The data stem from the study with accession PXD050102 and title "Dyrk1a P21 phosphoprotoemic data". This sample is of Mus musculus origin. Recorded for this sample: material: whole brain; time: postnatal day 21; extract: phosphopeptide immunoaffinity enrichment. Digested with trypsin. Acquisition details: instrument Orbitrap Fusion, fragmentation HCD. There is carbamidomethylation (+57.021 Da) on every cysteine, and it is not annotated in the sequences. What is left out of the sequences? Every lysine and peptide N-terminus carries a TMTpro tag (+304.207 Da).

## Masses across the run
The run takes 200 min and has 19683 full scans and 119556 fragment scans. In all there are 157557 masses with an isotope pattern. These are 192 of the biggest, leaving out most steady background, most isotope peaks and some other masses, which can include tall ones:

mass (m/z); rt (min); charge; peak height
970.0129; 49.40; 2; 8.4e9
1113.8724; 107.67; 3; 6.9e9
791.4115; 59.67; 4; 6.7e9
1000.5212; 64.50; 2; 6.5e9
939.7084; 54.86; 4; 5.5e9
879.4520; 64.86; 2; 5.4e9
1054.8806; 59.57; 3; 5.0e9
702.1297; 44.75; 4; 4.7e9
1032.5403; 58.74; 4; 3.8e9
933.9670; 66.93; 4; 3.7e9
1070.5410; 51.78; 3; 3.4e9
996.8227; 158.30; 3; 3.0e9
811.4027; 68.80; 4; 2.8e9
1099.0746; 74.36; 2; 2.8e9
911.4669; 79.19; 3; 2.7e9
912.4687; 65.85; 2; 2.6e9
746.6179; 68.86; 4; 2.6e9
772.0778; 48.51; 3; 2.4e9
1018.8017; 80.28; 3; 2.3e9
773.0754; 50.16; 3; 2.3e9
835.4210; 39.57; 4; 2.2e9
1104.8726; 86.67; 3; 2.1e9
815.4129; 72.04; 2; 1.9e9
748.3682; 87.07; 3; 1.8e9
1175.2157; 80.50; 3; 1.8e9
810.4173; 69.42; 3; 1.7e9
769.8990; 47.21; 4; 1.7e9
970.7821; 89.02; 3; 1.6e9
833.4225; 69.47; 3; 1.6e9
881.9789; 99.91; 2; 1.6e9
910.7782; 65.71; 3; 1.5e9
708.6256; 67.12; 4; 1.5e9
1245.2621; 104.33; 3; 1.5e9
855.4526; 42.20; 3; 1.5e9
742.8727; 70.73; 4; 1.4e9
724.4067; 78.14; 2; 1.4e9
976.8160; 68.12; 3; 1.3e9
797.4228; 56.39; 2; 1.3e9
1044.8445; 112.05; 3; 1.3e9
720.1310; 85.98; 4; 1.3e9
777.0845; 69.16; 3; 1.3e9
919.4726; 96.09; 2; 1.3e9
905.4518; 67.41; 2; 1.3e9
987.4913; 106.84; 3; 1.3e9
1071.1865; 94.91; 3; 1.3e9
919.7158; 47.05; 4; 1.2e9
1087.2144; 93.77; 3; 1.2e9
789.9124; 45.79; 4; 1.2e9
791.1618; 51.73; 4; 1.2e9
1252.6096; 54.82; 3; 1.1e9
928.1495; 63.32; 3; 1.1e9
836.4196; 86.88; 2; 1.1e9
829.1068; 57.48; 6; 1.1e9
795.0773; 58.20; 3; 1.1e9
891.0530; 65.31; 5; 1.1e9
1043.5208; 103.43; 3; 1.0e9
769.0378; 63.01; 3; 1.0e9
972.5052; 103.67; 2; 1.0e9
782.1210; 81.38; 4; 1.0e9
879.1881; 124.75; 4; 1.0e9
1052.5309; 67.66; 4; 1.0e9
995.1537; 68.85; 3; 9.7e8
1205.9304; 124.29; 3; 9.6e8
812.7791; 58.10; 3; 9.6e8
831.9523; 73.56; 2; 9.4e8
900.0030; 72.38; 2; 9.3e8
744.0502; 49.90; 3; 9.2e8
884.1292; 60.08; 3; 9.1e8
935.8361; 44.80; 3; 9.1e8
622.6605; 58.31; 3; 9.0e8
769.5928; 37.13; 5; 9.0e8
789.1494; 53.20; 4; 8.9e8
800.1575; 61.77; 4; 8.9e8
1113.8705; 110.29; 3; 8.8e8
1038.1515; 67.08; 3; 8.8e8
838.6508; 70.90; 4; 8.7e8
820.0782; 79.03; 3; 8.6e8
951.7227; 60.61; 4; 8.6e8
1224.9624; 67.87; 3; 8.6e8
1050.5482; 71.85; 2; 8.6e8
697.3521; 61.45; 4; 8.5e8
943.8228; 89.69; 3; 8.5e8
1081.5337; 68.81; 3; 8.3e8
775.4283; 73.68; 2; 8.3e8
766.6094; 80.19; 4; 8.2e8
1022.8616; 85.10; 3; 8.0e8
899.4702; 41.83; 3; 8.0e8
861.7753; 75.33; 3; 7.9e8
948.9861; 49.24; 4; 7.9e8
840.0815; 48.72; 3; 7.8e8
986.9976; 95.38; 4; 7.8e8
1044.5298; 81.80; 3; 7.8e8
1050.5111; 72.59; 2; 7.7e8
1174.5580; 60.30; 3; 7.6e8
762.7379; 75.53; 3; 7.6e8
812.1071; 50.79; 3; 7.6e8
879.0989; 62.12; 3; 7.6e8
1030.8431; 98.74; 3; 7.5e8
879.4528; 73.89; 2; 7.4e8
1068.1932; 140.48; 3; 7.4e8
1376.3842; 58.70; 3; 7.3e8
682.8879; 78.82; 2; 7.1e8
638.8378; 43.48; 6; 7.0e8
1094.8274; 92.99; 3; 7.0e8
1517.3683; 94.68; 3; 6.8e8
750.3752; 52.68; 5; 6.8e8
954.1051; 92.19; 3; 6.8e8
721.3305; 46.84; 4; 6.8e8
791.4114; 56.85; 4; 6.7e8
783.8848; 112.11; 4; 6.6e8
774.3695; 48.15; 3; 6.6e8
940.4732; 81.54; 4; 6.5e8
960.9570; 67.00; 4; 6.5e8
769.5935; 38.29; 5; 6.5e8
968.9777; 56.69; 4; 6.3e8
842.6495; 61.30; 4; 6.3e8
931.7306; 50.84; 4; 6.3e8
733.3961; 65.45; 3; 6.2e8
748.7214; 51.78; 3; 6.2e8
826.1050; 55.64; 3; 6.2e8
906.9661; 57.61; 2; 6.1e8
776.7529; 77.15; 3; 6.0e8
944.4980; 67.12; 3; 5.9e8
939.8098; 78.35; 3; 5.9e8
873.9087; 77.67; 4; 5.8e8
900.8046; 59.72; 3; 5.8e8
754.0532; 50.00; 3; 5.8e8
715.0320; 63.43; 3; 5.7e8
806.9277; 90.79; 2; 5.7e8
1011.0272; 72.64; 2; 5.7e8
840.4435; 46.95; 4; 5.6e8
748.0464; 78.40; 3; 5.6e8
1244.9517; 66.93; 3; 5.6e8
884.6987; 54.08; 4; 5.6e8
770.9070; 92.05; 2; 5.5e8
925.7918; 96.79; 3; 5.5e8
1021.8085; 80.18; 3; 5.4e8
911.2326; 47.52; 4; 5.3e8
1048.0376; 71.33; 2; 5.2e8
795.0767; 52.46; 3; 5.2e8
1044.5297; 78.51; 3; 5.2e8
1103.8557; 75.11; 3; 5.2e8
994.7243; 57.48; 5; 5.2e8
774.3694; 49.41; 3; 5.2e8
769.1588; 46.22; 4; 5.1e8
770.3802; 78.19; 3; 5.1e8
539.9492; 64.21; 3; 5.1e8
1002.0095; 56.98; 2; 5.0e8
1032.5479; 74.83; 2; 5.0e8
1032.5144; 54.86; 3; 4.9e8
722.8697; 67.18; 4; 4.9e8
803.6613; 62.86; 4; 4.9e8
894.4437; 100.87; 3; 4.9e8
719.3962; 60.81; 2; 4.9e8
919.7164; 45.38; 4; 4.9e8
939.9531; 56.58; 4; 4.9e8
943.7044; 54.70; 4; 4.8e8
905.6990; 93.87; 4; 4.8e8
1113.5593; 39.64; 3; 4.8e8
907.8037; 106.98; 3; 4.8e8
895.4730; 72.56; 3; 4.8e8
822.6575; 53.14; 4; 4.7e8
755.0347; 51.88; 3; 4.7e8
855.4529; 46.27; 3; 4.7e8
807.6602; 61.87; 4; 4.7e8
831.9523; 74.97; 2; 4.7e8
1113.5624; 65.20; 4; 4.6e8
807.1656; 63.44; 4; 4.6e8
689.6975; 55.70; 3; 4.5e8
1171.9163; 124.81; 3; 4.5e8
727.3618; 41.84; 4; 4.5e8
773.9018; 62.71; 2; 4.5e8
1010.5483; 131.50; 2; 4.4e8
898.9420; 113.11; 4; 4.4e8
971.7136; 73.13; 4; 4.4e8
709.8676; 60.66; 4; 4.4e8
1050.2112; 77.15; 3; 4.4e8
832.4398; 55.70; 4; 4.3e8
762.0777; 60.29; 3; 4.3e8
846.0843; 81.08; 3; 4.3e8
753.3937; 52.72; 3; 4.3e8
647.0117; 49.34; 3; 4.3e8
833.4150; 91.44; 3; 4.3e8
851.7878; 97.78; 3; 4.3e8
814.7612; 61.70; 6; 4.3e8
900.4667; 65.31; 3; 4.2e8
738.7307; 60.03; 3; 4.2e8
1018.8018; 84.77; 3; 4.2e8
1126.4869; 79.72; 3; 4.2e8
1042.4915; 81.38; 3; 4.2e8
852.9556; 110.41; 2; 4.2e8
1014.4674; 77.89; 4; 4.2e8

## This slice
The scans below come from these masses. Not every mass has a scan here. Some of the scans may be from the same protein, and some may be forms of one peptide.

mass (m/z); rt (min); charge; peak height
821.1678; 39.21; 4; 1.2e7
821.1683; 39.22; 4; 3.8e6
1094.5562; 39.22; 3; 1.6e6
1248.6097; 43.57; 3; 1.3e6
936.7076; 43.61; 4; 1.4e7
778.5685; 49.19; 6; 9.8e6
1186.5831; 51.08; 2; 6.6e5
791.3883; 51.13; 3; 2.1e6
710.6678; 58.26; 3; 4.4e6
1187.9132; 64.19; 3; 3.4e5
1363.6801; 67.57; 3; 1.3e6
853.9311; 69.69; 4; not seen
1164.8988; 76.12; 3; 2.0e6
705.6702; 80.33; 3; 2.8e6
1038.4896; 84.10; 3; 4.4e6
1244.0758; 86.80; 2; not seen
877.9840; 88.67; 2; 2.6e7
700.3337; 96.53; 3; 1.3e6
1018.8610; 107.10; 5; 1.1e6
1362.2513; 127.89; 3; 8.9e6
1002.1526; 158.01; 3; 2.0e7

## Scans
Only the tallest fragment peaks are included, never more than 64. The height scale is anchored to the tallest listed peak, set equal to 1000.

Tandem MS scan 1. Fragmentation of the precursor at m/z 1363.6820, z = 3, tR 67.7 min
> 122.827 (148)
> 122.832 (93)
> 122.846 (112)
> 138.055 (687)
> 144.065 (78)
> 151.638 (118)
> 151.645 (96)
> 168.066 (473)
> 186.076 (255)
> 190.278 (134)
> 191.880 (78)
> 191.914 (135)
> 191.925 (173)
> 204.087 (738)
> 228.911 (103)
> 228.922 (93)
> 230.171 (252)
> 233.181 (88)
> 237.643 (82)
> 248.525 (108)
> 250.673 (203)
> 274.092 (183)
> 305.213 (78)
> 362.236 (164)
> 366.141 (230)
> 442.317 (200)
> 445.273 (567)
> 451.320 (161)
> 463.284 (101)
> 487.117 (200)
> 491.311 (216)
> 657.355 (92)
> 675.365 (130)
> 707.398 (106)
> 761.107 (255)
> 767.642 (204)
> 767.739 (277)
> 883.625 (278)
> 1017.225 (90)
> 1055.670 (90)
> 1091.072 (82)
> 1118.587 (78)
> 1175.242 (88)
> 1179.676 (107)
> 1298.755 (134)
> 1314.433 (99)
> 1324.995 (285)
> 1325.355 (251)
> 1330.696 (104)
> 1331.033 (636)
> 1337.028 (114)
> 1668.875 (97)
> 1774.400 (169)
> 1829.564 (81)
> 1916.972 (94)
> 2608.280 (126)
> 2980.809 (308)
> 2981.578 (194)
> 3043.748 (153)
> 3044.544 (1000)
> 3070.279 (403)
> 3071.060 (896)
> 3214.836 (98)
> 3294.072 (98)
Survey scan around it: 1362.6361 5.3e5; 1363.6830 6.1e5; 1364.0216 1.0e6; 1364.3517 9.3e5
Marked peaks:
* 451.320 = y1
* 883.625 = y2
* 442.317 = y2 2+
* 1055.670 = y4
* 1298.755 = y6
* 707.398 = y7 2+
* 362.236 = b1
* 463.284 = b2
* 675.365 = b4
* 491.311 = y3-NH3 2+
* 445.273 = b2-H2O
* 657.355 = b4-H2O
* 1331.033 = p-H3PO4 3+
* 305.213 = tag ion
ID: GTPDT(+79.97)GAASEEKGDTAAALEDDNEGDKK
Estimated confidence: 0.75
Next best: GTPDTGAAS(+79.97)EEKGDTAAALEDDNEGDKK [0.10]
The doubt is over which residue is modified.
From: Eukaryotic translation initiation factor 5B (Eif5b, Q05D44)

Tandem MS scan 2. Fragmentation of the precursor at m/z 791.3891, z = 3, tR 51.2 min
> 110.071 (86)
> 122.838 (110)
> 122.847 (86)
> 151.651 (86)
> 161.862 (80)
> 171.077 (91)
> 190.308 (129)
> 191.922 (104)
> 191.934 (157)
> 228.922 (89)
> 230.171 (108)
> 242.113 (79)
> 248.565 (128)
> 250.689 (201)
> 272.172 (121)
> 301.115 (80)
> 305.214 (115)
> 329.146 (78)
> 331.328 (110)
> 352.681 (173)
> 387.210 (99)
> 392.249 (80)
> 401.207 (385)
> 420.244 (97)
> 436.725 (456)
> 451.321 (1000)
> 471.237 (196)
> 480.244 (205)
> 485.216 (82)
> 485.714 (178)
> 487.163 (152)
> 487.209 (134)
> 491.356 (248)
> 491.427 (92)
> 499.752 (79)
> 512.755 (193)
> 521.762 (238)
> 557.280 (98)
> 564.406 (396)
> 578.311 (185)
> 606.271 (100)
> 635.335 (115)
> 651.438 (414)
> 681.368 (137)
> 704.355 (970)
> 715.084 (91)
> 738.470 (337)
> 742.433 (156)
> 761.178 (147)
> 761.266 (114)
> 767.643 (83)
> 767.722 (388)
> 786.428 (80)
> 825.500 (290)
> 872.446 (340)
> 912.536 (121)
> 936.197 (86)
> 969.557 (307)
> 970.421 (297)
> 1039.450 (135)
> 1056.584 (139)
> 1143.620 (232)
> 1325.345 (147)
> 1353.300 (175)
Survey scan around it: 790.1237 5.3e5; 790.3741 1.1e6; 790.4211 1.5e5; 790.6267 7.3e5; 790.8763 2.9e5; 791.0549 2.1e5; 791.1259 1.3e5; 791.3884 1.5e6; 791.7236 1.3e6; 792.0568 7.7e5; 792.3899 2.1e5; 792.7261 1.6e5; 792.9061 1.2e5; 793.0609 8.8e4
Marked peaks:
* 451.321 = y1
* 564.406 = y2
* 651.438 = y3
* 738.470 = y4
* 825.500 = y5
* 912.536 = y6
* 969.557 = y7
* 1056.584 = y8
* 1143.620 = y9
* 420.244 = b1
* 578.311 = b3
* 635.335 = b4
* 970.421 = b7
* 704.355 = b5-H3PO4
* 872.446 = b7-H3PO4
* 1039.450 = b8-H2O
* 392.249 = a1
* 305.214 = tag ion
ID: DASGS(+79.97)PASTASSGSSSSLK
Estimated confidence: 0.99
Next best: none close
From: Transducin-like enhancer protein 1 (Tle1, Q62440)

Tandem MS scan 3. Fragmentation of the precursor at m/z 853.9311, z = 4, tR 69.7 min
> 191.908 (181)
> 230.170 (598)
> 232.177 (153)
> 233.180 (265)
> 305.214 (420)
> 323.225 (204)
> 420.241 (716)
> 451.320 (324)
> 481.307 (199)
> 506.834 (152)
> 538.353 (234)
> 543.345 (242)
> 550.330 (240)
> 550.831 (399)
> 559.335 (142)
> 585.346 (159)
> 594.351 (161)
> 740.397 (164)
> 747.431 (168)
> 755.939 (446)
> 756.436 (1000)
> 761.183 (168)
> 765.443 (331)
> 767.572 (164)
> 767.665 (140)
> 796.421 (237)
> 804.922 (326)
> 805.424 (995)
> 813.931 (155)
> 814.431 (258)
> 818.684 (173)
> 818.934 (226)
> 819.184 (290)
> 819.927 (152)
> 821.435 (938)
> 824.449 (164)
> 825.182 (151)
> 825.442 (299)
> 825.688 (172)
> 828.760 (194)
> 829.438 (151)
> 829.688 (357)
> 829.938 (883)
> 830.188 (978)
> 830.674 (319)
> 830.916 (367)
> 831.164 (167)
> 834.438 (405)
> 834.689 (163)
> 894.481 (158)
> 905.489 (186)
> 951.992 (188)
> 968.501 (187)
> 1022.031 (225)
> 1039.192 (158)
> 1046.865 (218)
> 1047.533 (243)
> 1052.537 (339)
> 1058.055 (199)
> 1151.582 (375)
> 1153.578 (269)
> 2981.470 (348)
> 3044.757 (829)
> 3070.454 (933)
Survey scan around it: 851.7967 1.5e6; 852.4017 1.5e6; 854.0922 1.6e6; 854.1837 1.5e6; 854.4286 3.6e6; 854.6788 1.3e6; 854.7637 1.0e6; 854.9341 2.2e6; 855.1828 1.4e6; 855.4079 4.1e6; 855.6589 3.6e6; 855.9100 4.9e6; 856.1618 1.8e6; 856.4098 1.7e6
Marked peaks:
* 451.320 = y1
* 538.353 = y2
* 543.345 = y4 2+
* 894.481 = y10 2+
* 951.992 = y11 2+
* 585.346 = b5-H3PO4 2+
* 829.438 = p-H3PO4 4+
* 305.214 = tag ion
* 829.688 = p-H3PO4 4+ isotope
* 829.938 = p-H3PO4 4+ 2nd isotope
* 830.188 = p-H3PO4 4+ 3rd isotope
ID: KTS(+79.97)FDENDSEELEDKDSK
Estimated confidence: 0.70
Next best: KT(+79.97)SFDENDSEELEDKDSK [0.20]
The doubt is over which residue is modified.
From: Eukaryotic translation initiation factor 5B (Eif5b, Q05D44)

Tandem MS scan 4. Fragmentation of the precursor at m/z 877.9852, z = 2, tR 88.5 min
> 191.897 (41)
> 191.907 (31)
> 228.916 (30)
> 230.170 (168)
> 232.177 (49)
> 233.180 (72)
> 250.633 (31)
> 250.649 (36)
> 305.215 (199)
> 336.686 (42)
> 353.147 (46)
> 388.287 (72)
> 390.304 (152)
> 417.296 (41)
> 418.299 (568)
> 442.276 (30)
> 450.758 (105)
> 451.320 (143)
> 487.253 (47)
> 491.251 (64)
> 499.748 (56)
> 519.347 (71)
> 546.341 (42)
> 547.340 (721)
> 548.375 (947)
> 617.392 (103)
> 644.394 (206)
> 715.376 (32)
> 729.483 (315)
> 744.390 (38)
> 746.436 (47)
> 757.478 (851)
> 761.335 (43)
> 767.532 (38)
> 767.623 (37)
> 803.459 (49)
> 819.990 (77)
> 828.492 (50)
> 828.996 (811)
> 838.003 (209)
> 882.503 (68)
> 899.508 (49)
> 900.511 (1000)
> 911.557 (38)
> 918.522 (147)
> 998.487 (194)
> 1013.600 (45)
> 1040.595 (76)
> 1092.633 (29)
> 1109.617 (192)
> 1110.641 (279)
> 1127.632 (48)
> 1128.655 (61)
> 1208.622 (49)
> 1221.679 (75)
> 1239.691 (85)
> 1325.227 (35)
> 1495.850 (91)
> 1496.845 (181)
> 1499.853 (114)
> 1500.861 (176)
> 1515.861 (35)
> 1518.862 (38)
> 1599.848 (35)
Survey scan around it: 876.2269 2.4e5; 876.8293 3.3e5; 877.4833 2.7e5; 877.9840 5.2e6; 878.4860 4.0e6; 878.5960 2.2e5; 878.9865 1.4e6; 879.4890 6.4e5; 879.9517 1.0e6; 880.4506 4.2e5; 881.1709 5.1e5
Marked peaks:
* 451.320 = y1
* 548.375 = y2
* 715.376 = y3
* 998.487 = y6
* 499.748 = y6 2+
* 1208.622 = y8
* 418.299 = b1
* 547.340 = b2
* 644.394 = b3
* 757.478 = b4
* 911.557 = b6
* 1040.595 = b7
* 617.392 = y3-H3PO4
* 746.436 = y4-H3PO4
* 803.459 = y5-H3PO4
* 900.511 = y6-H3PO4
* 450.758 = y6-H3PO4 2+
* 1013.600 = y7-H3PO4
* 1110.641 = y8-H3PO4
* 1239.691 = y9-H3PO4
* 1109.617 = b8-H3PO4
* 390.304 = a1
* 519.347 = a2
* 729.483 = a4
* 828.996 = p-H3PO4 2+
* 305.215 = tag ion
ID: IEPIPGES(+79.97)PK
Estimated confidence: 0.99
Next best: none close
From: Eukaryotic translation initiation factor 5B (Eif5b, Q05D44)

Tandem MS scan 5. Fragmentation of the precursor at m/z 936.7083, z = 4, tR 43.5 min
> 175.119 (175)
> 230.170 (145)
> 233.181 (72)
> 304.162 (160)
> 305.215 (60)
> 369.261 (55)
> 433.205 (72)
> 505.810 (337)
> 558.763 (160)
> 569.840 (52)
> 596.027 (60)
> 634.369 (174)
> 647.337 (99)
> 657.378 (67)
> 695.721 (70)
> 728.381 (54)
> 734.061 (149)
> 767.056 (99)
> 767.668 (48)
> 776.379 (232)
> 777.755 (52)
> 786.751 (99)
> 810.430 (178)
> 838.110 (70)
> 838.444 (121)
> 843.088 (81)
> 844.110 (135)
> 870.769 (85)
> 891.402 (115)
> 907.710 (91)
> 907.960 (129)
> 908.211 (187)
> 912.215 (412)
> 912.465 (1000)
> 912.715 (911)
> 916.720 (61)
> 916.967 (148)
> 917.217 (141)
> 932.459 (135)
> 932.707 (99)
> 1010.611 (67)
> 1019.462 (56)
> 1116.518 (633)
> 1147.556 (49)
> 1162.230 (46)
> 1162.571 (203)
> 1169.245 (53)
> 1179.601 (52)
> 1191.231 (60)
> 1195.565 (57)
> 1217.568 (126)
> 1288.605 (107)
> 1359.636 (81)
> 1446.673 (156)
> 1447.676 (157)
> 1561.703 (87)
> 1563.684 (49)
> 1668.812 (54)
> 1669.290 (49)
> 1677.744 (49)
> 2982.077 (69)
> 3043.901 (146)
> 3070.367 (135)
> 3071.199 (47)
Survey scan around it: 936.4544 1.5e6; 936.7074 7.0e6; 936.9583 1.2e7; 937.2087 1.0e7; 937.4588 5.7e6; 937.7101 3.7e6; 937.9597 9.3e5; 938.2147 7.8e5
Marked peaks:
* 175.119 = y1
* 304.162 = y2
* 433.205 = y3
* 647.337 = y5
* 776.379 = y6
* 891.402 = y7
* 1019.462 = y8
* 1116.518 = y9
* 558.763 = y9 2+
* 1217.568 = y10
* 1288.605 = y11
* 1359.636 = y12
* 1446.673 = y13
* 1561.703 = y14
* 369.261 = b1 2+
* 1010.611 = b4
* 505.810 = b4 2+
* 569.840 = b6 2+
* 596.027 = b9 3+
* 634.369 = b10 3+
* 728.381 = b12 3+
* 843.088 = b16 3+
* 1147.556 = b24 3+
* 912.215 = p-H3PO4 4+
* 932.459 = p-NH3 4+
* 305.215 = tag ion
* 912.465 = p-H3PO4 4+ isotope
* 912.715 = p-H3PO4 4+ 2nd isotope
* 932.707 = p-NH3 4+ isotope
* 1447.676 = y13 isotope
ID: KSADAGSQKDS(+79.97)DDSAATPQDETIEER
Estimated confidence: 0.55
Next best: KSADAGS(+79.97)QKDSDDSAATPQDETIEER [0.40]
The doubt is over which residue is modified.
From: Triple functional domain protein (Trio, Q0KL02)

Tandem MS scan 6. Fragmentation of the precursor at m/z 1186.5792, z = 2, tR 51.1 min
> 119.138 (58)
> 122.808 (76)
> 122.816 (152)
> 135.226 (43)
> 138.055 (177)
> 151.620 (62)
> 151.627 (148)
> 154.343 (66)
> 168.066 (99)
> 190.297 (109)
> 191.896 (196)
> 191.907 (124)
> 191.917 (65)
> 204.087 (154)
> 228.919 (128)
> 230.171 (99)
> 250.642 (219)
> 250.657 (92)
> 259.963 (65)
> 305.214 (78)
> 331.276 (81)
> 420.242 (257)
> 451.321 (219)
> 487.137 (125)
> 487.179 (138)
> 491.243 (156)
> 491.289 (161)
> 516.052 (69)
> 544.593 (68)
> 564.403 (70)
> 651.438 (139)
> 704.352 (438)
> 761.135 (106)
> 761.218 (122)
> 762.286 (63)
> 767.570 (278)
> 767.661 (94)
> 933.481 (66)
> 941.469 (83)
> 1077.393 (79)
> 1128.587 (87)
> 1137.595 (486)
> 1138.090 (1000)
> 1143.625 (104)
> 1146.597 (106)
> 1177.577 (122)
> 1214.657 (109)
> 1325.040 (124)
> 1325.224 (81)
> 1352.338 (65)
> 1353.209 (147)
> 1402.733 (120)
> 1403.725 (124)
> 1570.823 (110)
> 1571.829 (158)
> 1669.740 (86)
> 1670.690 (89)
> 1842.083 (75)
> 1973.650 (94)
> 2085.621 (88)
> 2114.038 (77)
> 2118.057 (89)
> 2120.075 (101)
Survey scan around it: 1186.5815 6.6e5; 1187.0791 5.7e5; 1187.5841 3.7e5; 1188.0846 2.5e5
Same neutral mass as scan 2, at another charge and at about the same time. Recurring here: that scan's b1, y1, y2, y3 and y9.
Marked peaks:
* 451.321 = y1
* 564.403 = y2
* 651.438 = y3
* 1143.625 = y9
* 1214.657 = y10
* 1402.733 = y12
* 1570.823 = y14
* 420.242 = b1
* 704.352 = b5-H3PO4
* 1137.595 = p-H3PO4 2+
* 1177.577 = p-H2O 2+
* 305.214 = tag ion
* 1138.090 = p-H3PO4 2+ isotope
* 1403.725 = y12 isotope
* 1571.829 = y14 isotope
ID: DASGS(+79.97)PASTASSGSSSSLK
Estimated confidence: 0.85
Next best: none close
From: Transducin-like enhancer protein 1 (Tle1, Q62440)

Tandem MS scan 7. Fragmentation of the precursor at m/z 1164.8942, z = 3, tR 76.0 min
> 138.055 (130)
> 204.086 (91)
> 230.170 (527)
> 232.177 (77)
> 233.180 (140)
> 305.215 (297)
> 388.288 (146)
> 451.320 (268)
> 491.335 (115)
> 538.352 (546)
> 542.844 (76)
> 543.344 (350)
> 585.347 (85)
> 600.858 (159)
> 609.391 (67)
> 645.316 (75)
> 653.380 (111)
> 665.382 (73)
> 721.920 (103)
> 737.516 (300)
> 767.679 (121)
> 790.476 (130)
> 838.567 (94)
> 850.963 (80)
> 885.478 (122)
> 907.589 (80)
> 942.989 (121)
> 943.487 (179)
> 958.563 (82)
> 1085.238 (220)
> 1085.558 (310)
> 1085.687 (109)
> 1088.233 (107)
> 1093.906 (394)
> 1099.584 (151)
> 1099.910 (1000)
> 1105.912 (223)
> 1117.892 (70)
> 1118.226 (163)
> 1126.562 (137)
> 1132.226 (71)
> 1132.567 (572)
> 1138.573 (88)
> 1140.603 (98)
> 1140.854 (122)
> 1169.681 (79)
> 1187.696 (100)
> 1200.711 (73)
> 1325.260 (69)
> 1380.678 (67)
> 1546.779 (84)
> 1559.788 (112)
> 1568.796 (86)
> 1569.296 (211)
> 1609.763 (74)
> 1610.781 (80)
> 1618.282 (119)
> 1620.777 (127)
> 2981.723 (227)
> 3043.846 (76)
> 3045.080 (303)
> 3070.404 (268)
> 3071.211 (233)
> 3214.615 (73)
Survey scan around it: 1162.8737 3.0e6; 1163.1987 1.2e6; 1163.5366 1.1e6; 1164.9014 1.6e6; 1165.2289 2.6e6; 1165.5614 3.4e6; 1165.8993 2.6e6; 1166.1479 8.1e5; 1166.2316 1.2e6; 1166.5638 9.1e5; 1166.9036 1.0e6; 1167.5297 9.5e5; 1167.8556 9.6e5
Marked peaks:
* 451.320 = y1
* 538.352 = y2
* 653.380 = y3
* 1085.687 = y4
* 543.344 = y4 2+
* 1200.711 = y5
* 600.858 = y5 2+
* 665.382 = y6 2+
* 721.920 = y7 2+
* 850.963 = y9 2+
* 737.516 = b1
* 838.567 = b2
* 885.478 = y10-H3PO4 2+
* 942.989 = y11-H3PO4 2+
* 907.589 = b3-H3PO4
* 1169.681 = b5-H3PO4
* 585.347 = b5-H3PO4 2+
* 305.215 = tag ion
* 943.487 = y11-H3PO4 2+ isotope
ID: KTS(+79.97)FDENDS(+79.97)EELEDKDSK
Estimated confidence: 0.95
Next best: none close
From: Eukaryotic translation initiation factor 5B (Eif5b, Q05D44)

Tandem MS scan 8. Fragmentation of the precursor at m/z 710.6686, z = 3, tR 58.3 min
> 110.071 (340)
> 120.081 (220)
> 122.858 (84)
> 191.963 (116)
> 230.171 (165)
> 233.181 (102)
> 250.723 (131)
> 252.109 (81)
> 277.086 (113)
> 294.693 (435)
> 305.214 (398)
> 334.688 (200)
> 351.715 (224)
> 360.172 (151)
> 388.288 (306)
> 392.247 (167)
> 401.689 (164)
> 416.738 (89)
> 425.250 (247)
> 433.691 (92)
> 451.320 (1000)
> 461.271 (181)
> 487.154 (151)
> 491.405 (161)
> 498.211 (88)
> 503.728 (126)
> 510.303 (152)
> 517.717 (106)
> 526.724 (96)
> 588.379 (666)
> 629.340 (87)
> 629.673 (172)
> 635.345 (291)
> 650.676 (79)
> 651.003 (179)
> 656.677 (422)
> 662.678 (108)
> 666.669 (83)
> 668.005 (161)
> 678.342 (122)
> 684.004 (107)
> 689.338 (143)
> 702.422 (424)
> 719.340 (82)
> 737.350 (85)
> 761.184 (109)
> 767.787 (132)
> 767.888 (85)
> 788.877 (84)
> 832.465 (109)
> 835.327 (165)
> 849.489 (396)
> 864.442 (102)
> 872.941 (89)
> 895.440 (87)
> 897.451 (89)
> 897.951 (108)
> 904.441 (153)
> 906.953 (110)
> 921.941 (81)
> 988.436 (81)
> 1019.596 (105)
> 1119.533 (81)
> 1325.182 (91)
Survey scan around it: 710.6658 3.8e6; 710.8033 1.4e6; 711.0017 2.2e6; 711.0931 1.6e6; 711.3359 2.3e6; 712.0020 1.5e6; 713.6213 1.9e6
Marked peaks:
* 451.320 = y1
* 588.379 = y2
* 294.693 = y2 2+
* 702.422 = y3
* 351.715 = y3 2+
* 849.489 = y4
* 425.250 = y4 2+
* 1019.596 = y6
* 510.303 = y6 2+
* 392.247 = b1
* 835.327 = b4
* 832.465 = y4-NH3
* 416.738 = y4-NH3 2+
* 461.271 = b2-H3PO4
* 737.350 = b4-H3PO4
* 689.338 = p-CH4SO 3+
* 252.109 = internal-NH
* 277.086 = internal-M(+15.99)E
* 110.071 = H immonium
* 120.081 = F immonium
* 305.214 = tag ion
ID: SS(+79.97)M(+15.99)EM(+15.99)EGIFNHK
Estimated confidence: 0.98
Next best: none close
From: Triple functional domain protein (Trio, Q0KL02)

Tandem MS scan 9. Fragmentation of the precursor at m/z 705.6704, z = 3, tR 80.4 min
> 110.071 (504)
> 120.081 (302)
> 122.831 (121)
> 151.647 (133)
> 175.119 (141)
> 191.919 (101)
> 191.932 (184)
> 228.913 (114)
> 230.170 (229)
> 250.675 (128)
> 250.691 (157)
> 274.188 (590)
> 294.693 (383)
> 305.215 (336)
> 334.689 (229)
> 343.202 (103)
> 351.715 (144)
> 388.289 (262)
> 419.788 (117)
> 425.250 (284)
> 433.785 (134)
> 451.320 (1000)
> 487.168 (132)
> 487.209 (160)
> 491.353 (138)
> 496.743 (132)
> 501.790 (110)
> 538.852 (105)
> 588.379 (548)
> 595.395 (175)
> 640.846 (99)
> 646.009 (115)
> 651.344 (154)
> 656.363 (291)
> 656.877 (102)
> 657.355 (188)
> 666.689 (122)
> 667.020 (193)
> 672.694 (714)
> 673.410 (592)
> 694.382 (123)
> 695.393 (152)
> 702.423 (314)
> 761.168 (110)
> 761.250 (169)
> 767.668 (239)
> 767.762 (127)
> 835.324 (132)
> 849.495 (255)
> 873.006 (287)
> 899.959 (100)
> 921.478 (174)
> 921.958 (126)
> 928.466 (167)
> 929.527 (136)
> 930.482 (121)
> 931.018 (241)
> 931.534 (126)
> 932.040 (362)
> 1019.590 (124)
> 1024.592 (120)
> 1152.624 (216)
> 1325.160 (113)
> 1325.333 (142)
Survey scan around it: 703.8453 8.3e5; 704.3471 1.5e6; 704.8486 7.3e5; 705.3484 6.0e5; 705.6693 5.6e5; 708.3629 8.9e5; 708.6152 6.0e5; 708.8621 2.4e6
Marked peaks:
* 451.320 = y1
* 588.379 = y2
* 294.693 = y2 2+
* 702.423 = y3
* 351.715 = y3 2+
* 849.495 = y4
* 425.250 = y4 2+
* 1019.590 = y6
* 835.324 = b4
* 343.202 = y3-NH3 2+
* 501.790 = y6-NH3 2+
* 110.071 = H immonium
* 120.081 = F immonium
* 305.215 = tag ion
ID: SS(+79.97)M(+15.99)EMEGIFNHK isolated at M+1
Estimated confidence: 0.40
Next best: S(+79.97)SM(+15.99)EMEGIFNHK isolated at M+1 [0.20]
The doubt is over which residue is modified.
From: Triple functional domain protein (Trio, Q0KL02), if the peptide is right

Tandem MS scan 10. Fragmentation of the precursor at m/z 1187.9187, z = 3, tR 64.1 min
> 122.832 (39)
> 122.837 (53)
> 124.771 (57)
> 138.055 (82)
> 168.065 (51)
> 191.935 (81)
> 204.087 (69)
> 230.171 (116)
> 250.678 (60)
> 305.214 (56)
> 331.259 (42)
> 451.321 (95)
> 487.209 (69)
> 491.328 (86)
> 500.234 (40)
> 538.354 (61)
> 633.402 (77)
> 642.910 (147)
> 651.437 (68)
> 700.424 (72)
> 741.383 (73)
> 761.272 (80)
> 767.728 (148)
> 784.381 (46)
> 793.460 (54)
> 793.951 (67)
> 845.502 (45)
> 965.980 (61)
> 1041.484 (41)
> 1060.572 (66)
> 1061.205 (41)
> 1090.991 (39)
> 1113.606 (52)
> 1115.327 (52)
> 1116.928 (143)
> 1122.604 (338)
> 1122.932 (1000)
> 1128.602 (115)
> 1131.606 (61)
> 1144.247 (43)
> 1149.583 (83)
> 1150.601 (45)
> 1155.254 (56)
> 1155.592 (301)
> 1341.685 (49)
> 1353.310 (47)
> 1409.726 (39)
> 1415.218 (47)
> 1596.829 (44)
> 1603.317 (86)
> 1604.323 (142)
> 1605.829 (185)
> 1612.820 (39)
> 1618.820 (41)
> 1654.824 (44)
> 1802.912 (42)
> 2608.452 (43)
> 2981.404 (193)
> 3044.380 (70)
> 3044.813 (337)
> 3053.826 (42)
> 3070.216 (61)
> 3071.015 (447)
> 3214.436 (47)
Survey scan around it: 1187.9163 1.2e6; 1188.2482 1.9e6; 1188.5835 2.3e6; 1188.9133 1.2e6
Marked peaks:
* 451.321 = y1
* 538.354 = y2
* 651.437 = y3
* 642.910 = y6 2+
* 700.424 = y7 2+
* 793.460 = y9 2+
* 633.402 = b3
* 1060.572 = b7
* 1131.606 = b8
* 1113.606 = b8-H2O
* 1155.254 = p-H3PO4 3+
* 305.214 = tag ion
ID: TARPNSEAPLS(+79.97)GS(+79.97)EDADDSNKLSK
Estimated confidence: 0.90
Next best: none close
From: Eukaryotic translation initiation factor 5B (Eif5b, Q05D44)

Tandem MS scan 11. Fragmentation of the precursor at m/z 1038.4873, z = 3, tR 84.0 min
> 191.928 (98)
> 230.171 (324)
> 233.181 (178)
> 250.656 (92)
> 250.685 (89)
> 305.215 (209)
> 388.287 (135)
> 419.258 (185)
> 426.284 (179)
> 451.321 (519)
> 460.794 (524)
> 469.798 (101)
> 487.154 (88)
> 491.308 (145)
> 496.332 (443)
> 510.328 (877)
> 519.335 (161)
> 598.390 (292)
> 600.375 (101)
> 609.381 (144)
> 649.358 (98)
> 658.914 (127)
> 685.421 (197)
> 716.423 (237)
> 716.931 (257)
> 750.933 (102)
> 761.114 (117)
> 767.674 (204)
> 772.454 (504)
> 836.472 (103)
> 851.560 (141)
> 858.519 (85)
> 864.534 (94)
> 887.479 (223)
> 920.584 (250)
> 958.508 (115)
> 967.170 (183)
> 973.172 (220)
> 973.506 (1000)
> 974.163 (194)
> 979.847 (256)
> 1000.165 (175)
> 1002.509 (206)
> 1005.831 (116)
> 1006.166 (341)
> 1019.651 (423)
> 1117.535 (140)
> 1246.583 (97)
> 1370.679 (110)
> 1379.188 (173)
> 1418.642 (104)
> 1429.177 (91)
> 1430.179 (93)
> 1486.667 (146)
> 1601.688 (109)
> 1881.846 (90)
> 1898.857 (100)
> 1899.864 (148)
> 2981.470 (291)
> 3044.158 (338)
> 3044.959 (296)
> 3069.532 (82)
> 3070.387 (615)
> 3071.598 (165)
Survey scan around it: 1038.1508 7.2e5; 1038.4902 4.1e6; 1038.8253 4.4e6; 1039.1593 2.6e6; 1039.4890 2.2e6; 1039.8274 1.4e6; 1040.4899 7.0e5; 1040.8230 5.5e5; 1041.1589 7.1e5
Marked peaks:
* 451.321 = y1
* 598.390 = y2
* 685.421 = y3
* 772.454 = y4
* 887.479 = y5
* 1002.509 = y6
* 1117.535 = y7
* 1246.583 = y8
* 419.258 = b1
* 851.560 = b2
* 426.284 = b2 2+
* 1486.667 = y11-H3PO4
* 1601.688 = y12-H3PO4
* 1898.857 = y15-H3PO4
* 920.584 = b3-H3PO4
* 460.794 = b3-H3PO4 2+
* 1019.651 = b4-H3PO4
* 510.328 = b4-H3PO4 2+
* 609.381 = b6-H3PO4 2+
* 649.358 = b6-H2O 2+
* 658.914 = b7-H3PO4 2+
* 716.423 = b8-H3PO4 2+
* 1005.831 = p-H3PO4 3+
* 305.215 = tag ion
* 716.931 = b8-H3PO4 2+ isotope
* 1006.166 = p-H3PO4 3+ isotope
* 1899.864 = y15-H3PO4 isotope
ID: NKS(+79.97)VPTVDS(+79.97)GNEDDDSSFK
Estimated confidence: 0.99
Next best: none close
From: Eukaryotic translation initiation factor 5B (Eif5b, Q05D44)

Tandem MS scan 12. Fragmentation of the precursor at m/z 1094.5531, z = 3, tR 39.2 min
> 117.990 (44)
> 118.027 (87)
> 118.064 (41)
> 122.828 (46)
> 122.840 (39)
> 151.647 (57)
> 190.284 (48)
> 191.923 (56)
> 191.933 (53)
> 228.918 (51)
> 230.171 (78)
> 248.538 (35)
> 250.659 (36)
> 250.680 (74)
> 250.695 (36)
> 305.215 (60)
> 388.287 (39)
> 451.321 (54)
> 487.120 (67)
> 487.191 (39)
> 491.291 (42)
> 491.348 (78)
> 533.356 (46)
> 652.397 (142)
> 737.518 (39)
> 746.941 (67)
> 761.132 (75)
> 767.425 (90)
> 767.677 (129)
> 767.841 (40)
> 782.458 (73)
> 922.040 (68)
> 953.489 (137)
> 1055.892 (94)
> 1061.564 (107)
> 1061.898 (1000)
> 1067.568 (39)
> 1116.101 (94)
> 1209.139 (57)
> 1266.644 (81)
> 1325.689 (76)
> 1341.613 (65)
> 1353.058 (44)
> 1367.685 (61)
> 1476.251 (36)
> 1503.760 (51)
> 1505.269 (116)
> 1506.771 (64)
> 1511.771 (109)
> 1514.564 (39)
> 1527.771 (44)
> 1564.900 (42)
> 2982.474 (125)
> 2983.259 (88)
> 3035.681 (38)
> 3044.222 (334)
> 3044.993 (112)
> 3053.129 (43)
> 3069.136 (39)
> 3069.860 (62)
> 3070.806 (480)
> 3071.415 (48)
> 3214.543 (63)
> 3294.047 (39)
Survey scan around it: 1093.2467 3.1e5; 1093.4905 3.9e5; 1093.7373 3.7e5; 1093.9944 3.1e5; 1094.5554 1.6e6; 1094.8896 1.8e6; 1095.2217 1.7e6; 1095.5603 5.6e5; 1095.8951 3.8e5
Marked peaks:
* 451.321 = y1
* 652.397 = y3
* 767.425 = y4
* 953.489 = y6
* 1341.613 = y10
* 737.518 = b1
* 533.356 = b4 2+
* 746.941 = b8 2+
* 782.458 = b9 2+
* 922.040 = b12-H3PO4 2+
* 1116.101 = b16-H3PO4 2+
* 1209.139 = b18-H3PO4 2+
* 1266.644 = b19-H3PO4 2+
* 1061.898 = p-H3PO4 3+
* 305.215 = tag ion
ID: KTARPNSEAPLS(+79.97)GSEDADDSNK
Estimated confidence: 0.90
Next best: none close
From: Eukaryotic translation initiation factor 5B (Eif5b, Q05D44)

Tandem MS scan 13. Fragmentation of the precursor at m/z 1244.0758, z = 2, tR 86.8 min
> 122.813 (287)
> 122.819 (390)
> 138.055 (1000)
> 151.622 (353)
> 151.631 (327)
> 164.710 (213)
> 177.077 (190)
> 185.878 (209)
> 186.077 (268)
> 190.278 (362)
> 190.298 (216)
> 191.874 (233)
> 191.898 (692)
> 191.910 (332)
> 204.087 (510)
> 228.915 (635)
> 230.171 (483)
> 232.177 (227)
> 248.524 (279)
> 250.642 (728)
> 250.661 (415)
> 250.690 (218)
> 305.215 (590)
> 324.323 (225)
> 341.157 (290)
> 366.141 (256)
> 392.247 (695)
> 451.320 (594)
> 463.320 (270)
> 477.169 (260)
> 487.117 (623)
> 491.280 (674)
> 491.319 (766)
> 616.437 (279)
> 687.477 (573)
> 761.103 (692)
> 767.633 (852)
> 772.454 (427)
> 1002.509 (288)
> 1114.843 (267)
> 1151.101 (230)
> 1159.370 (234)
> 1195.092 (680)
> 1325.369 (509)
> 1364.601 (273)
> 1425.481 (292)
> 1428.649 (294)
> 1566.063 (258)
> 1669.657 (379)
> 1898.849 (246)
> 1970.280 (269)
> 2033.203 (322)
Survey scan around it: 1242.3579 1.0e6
Relative to scan 11, the neutral mass is about 626.30 Da lighter. The peaks in common include scan 11's y1, y4 and y6.
Marked peaks:
* 451.320 = y1
* 772.454 = y4
* 1002.509 = y6
* 392.247 = b1
* 491.319 = b2
* 1898.849 = y15-H3PO4
* 463.320 = a2
* 1195.092 = p-H3PO4 2+
* 305.215 = tag ion
ID: SVPT(+79.97)VDSGNEDDDSSFK
Estimated confidence: 0.65
Next best: SVPTVDS(+79.97)GNEDDDSSFK [0.25]
The doubt is over which residue is modified.
From: Eukaryotic translation initiation factor 5B (Eif5b, Q05D44)

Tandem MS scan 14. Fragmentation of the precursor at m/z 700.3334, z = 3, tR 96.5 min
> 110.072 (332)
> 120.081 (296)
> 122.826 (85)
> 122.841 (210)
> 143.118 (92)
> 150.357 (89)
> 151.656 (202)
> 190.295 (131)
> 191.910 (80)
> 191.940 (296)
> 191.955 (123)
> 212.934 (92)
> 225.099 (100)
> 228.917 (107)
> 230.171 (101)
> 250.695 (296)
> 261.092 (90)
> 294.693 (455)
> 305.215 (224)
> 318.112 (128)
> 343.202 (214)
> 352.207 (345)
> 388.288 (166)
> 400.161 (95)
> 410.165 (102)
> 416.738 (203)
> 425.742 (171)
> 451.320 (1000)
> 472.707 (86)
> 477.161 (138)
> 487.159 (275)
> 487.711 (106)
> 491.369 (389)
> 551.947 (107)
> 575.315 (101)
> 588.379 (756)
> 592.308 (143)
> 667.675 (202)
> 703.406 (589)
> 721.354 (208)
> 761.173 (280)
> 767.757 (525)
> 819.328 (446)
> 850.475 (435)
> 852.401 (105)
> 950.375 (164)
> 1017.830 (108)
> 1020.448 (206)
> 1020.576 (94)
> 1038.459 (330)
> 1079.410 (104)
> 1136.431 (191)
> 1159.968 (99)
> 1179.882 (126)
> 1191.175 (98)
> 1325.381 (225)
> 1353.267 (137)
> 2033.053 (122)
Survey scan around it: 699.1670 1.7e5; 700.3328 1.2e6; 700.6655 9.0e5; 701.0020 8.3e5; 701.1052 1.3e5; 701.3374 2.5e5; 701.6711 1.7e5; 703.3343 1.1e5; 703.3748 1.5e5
Relative to scan 8, this peptide measures about 31.01 Da lighter. Recurring here: that scan's y1, y2 and y2 2+.
Marked peaks:
* 451.320 = y1
* 588.379 = y2
* 294.693 = y2 2+
* 703.406 = y3
* 352.207 = y3 2+
* 850.475 = y4
* 425.742 = y4 2+
* 1020.576 = y6
* 575.315 = y7 2+
* 819.328 = b4
* 950.375 = b5
* 1079.410 = b6
* 1136.431 = b7
* 592.308 = b3-H3PO4
* 721.354 = b4-H3PO4
* 1038.459 = b7-H3PO4
* 667.675 = p-H3PO4 3+
* 261.092 = internal-ME
* 318.112 = internal-MEG
* 400.161 = internal-FN(+0.98)H
* 110.072 = H immonium
* 120.081 = F immonium
* 305.215 = tag ion
ID: S(+79.97)SMEMEGIFN(+0.98)HK
Estimated confidence: 0.90
Next best: none close
From: Triple functional domain protein (Trio, Q0KL02)

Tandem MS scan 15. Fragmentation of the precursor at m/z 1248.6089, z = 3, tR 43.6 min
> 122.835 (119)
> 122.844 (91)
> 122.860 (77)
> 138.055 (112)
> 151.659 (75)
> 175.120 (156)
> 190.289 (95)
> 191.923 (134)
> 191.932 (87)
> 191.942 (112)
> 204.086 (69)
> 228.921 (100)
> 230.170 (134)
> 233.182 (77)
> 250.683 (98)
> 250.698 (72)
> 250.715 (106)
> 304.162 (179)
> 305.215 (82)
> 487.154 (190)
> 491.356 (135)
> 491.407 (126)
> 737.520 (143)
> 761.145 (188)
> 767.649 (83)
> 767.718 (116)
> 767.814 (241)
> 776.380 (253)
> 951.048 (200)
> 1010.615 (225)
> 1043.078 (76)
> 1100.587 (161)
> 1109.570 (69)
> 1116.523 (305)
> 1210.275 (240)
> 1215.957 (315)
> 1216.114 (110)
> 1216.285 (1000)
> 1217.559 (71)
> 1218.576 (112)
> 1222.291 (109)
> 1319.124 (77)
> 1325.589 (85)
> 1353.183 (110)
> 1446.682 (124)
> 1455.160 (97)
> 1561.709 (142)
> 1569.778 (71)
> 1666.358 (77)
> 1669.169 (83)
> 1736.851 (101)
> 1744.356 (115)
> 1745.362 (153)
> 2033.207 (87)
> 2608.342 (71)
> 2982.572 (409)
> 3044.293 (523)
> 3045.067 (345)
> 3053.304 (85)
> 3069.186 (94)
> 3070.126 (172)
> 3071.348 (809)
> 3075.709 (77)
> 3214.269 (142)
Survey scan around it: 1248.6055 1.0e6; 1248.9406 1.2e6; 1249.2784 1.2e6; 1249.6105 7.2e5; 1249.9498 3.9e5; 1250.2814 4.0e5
Marked peaks:
* 175.120 = y1
* 304.162 = y2
* 776.380 = y6
* 1116.523 = y9
* 1217.559 = y10
* 1446.682 = y13
* 1561.709 = y14
* 737.520 = b1
* 1010.615 = b4
* 951.048 = b10 2+
* 1455.160 = y25-H3PO4 2+
* 1043.078 = b12-H3PO4 2+
* 1100.587 = b13-H3PO4 2+
* 1215.957 = p-H3PO4 3+
* 305.215 = tag ion
* 1216.285 = p-H3PO4 3+ isotope
ID: KSADAGSQKDS(+79.97)DDSAATPQDETIEER
Estimated confidence: 0.85
Next best: none close
From: Triple functional domain protein (Trio, Q0KL02)

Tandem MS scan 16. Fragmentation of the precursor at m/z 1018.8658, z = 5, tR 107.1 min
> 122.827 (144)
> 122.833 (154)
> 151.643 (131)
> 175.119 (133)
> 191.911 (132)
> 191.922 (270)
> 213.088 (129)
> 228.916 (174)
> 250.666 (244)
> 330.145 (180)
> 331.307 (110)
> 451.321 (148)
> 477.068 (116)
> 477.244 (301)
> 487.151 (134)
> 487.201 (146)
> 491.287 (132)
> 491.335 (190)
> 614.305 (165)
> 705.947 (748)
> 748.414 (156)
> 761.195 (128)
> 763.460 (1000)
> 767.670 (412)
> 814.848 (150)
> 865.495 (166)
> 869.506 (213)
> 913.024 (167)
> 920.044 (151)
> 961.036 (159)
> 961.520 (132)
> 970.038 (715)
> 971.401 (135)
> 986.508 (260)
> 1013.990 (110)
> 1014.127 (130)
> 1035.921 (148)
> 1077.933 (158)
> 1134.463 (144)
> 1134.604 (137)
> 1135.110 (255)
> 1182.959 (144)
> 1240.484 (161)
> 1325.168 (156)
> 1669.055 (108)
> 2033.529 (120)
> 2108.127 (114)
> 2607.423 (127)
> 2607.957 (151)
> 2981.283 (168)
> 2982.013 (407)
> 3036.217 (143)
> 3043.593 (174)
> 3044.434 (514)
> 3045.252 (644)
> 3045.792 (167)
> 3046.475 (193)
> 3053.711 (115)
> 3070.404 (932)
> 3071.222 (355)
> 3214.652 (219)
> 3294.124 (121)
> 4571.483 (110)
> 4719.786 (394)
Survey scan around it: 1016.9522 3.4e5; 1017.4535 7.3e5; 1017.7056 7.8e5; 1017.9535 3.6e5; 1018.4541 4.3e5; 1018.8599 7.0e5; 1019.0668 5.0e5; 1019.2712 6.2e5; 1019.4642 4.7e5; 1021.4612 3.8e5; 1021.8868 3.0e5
Marked peaks:
* 175.119 = y1
* 477.244 = y4
* 614.305 = y5
* 814.848 = y15 2+
* 865.495 = b6
* 705.947 = b8 2+
* 763.460 = b9 2+
* 869.506 = b11 2+
* 913.024 = b12 2+
* 970.038 = b13 2+
* 1182.959 = y21-H3PO4 2+
* 1240.484 = y22-H3PO4 2+
* 748.414 = b5-H2O
* 961.036 = b13-H2O 2+
* 961.520 = b13-NH3 2+
* 1134.604 = b16-H2O 2+
* 1135.110 = b16-NH3 2+
ID: SSISSVLKDPDSNPYSLLDNT(+79.97)ES(+79.97)DQTADTDASESHHSTNR isolated at M+1
Estimated confidence: 0.15
Next best: SSISSVLKDPDSNPYSLLDNTES(+79.97)DQTADTDASES(+79.97)HHSTNR isolated at M+1 [0.10]; SSISSVLKDPDSNPYSLLDNT(+79.97)ESDQTADTDASES(+79.97)HHSTNR isolated at M+1 [0.10]; SSISSVLKDPDSNPYSLLDNTESDQTADTDAS(+79.97)ES(+79.97)HHSTNR isolated at M+1 [0.05]
The doubt is over which residue is modified.
From: RNA-binding protein FXR1 (Fxr1, Q61584), if the peptide is right

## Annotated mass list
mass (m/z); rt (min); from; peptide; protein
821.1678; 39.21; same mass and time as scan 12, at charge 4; KTARPNSEAPLS(+79.97)GSEDADDSNK; Eif5b
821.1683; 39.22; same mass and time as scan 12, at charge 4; KTARPNSEAPLS(+79.97)GSEDADDSNK; Eif5b
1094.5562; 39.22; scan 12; KTARPNSEAPLS(+79.97)GSEDADDSNK; Eif5b
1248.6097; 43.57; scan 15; KSADAGSQKDS(+79.97)DDSAATPQDETIEER; Trio
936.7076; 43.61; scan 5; KSADAGSQKDS(+79.97)DDSAATPQDETIEER (site uncertain); Trio
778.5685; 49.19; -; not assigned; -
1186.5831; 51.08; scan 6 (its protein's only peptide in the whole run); DASGS(+79.97)PASTASSGSSSSLK; Tle1 (rests on one peptide)
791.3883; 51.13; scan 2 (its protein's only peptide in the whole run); DASGS(+79.97)PASTASSGSSSSLK; Tle1 (rests on one peptide)
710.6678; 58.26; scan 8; SS(+79.97)M(+15.99)EM(+15.99)EGIFNHK; Trio
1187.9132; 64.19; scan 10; TARPNSEAPLS(+79.97)GS(+79.97)EDADDSNKLSK; Eif5b
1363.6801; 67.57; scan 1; GTPDT(+79.97)GAASEEKGDTAAALEDDNEGDKK (site uncertain); Eif5b
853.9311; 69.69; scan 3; KTS(+79.97)FDENDSEELEDKDSK (site uncertain); Eif5b
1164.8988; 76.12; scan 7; KTS(+79.97)FDENDS(+79.97)EELEDKDSK; Eif5b
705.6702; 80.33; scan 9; SS(+79.97)M(+15.99)EMEGIFNHK isolated at M+1 (only a guess); Trio, if the peptide is right
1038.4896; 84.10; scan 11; NKS(+79.97)VPTVDS(+79.97)GNEDDDSSFK; Eif5b
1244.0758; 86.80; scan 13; SVPT(+79.97)VDSGNEDDDSSFK (site uncertain); Eif5b
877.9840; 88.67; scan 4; IEPIPGES(+79.97)PK; Eif5b
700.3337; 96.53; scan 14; S(+79.97)SMEMEGIFN(+0.98)HK; Trio
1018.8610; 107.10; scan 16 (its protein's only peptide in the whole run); SSISSVLKDPDSNPYSLLDNT(+79.97)ES(+79.97)DQTADTDASESHHSTNR isolated at M+1 (only a guess); Fxr1, if the peptide is right (rests on one peptide)
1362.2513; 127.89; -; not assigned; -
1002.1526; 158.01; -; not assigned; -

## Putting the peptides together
- Scans 1, 3, 4, 7, 10, 11, 12 and 13: 7 peptides of Eukaryotic translation initiation factor 5B (Eif5b, Q05D44). These scans cover residues 106-123, 126-150, 207-225, 286-313 and 1157-1166 of its 1216 residues.
- Scans 5, 8, 14 and 15: 2 peptides of Triple functional domain protein (Trio, Q0KL02). These scans cover residues 1723-1734 and 1808-1833 of its 3102 residues. Scan 9 may belong here too.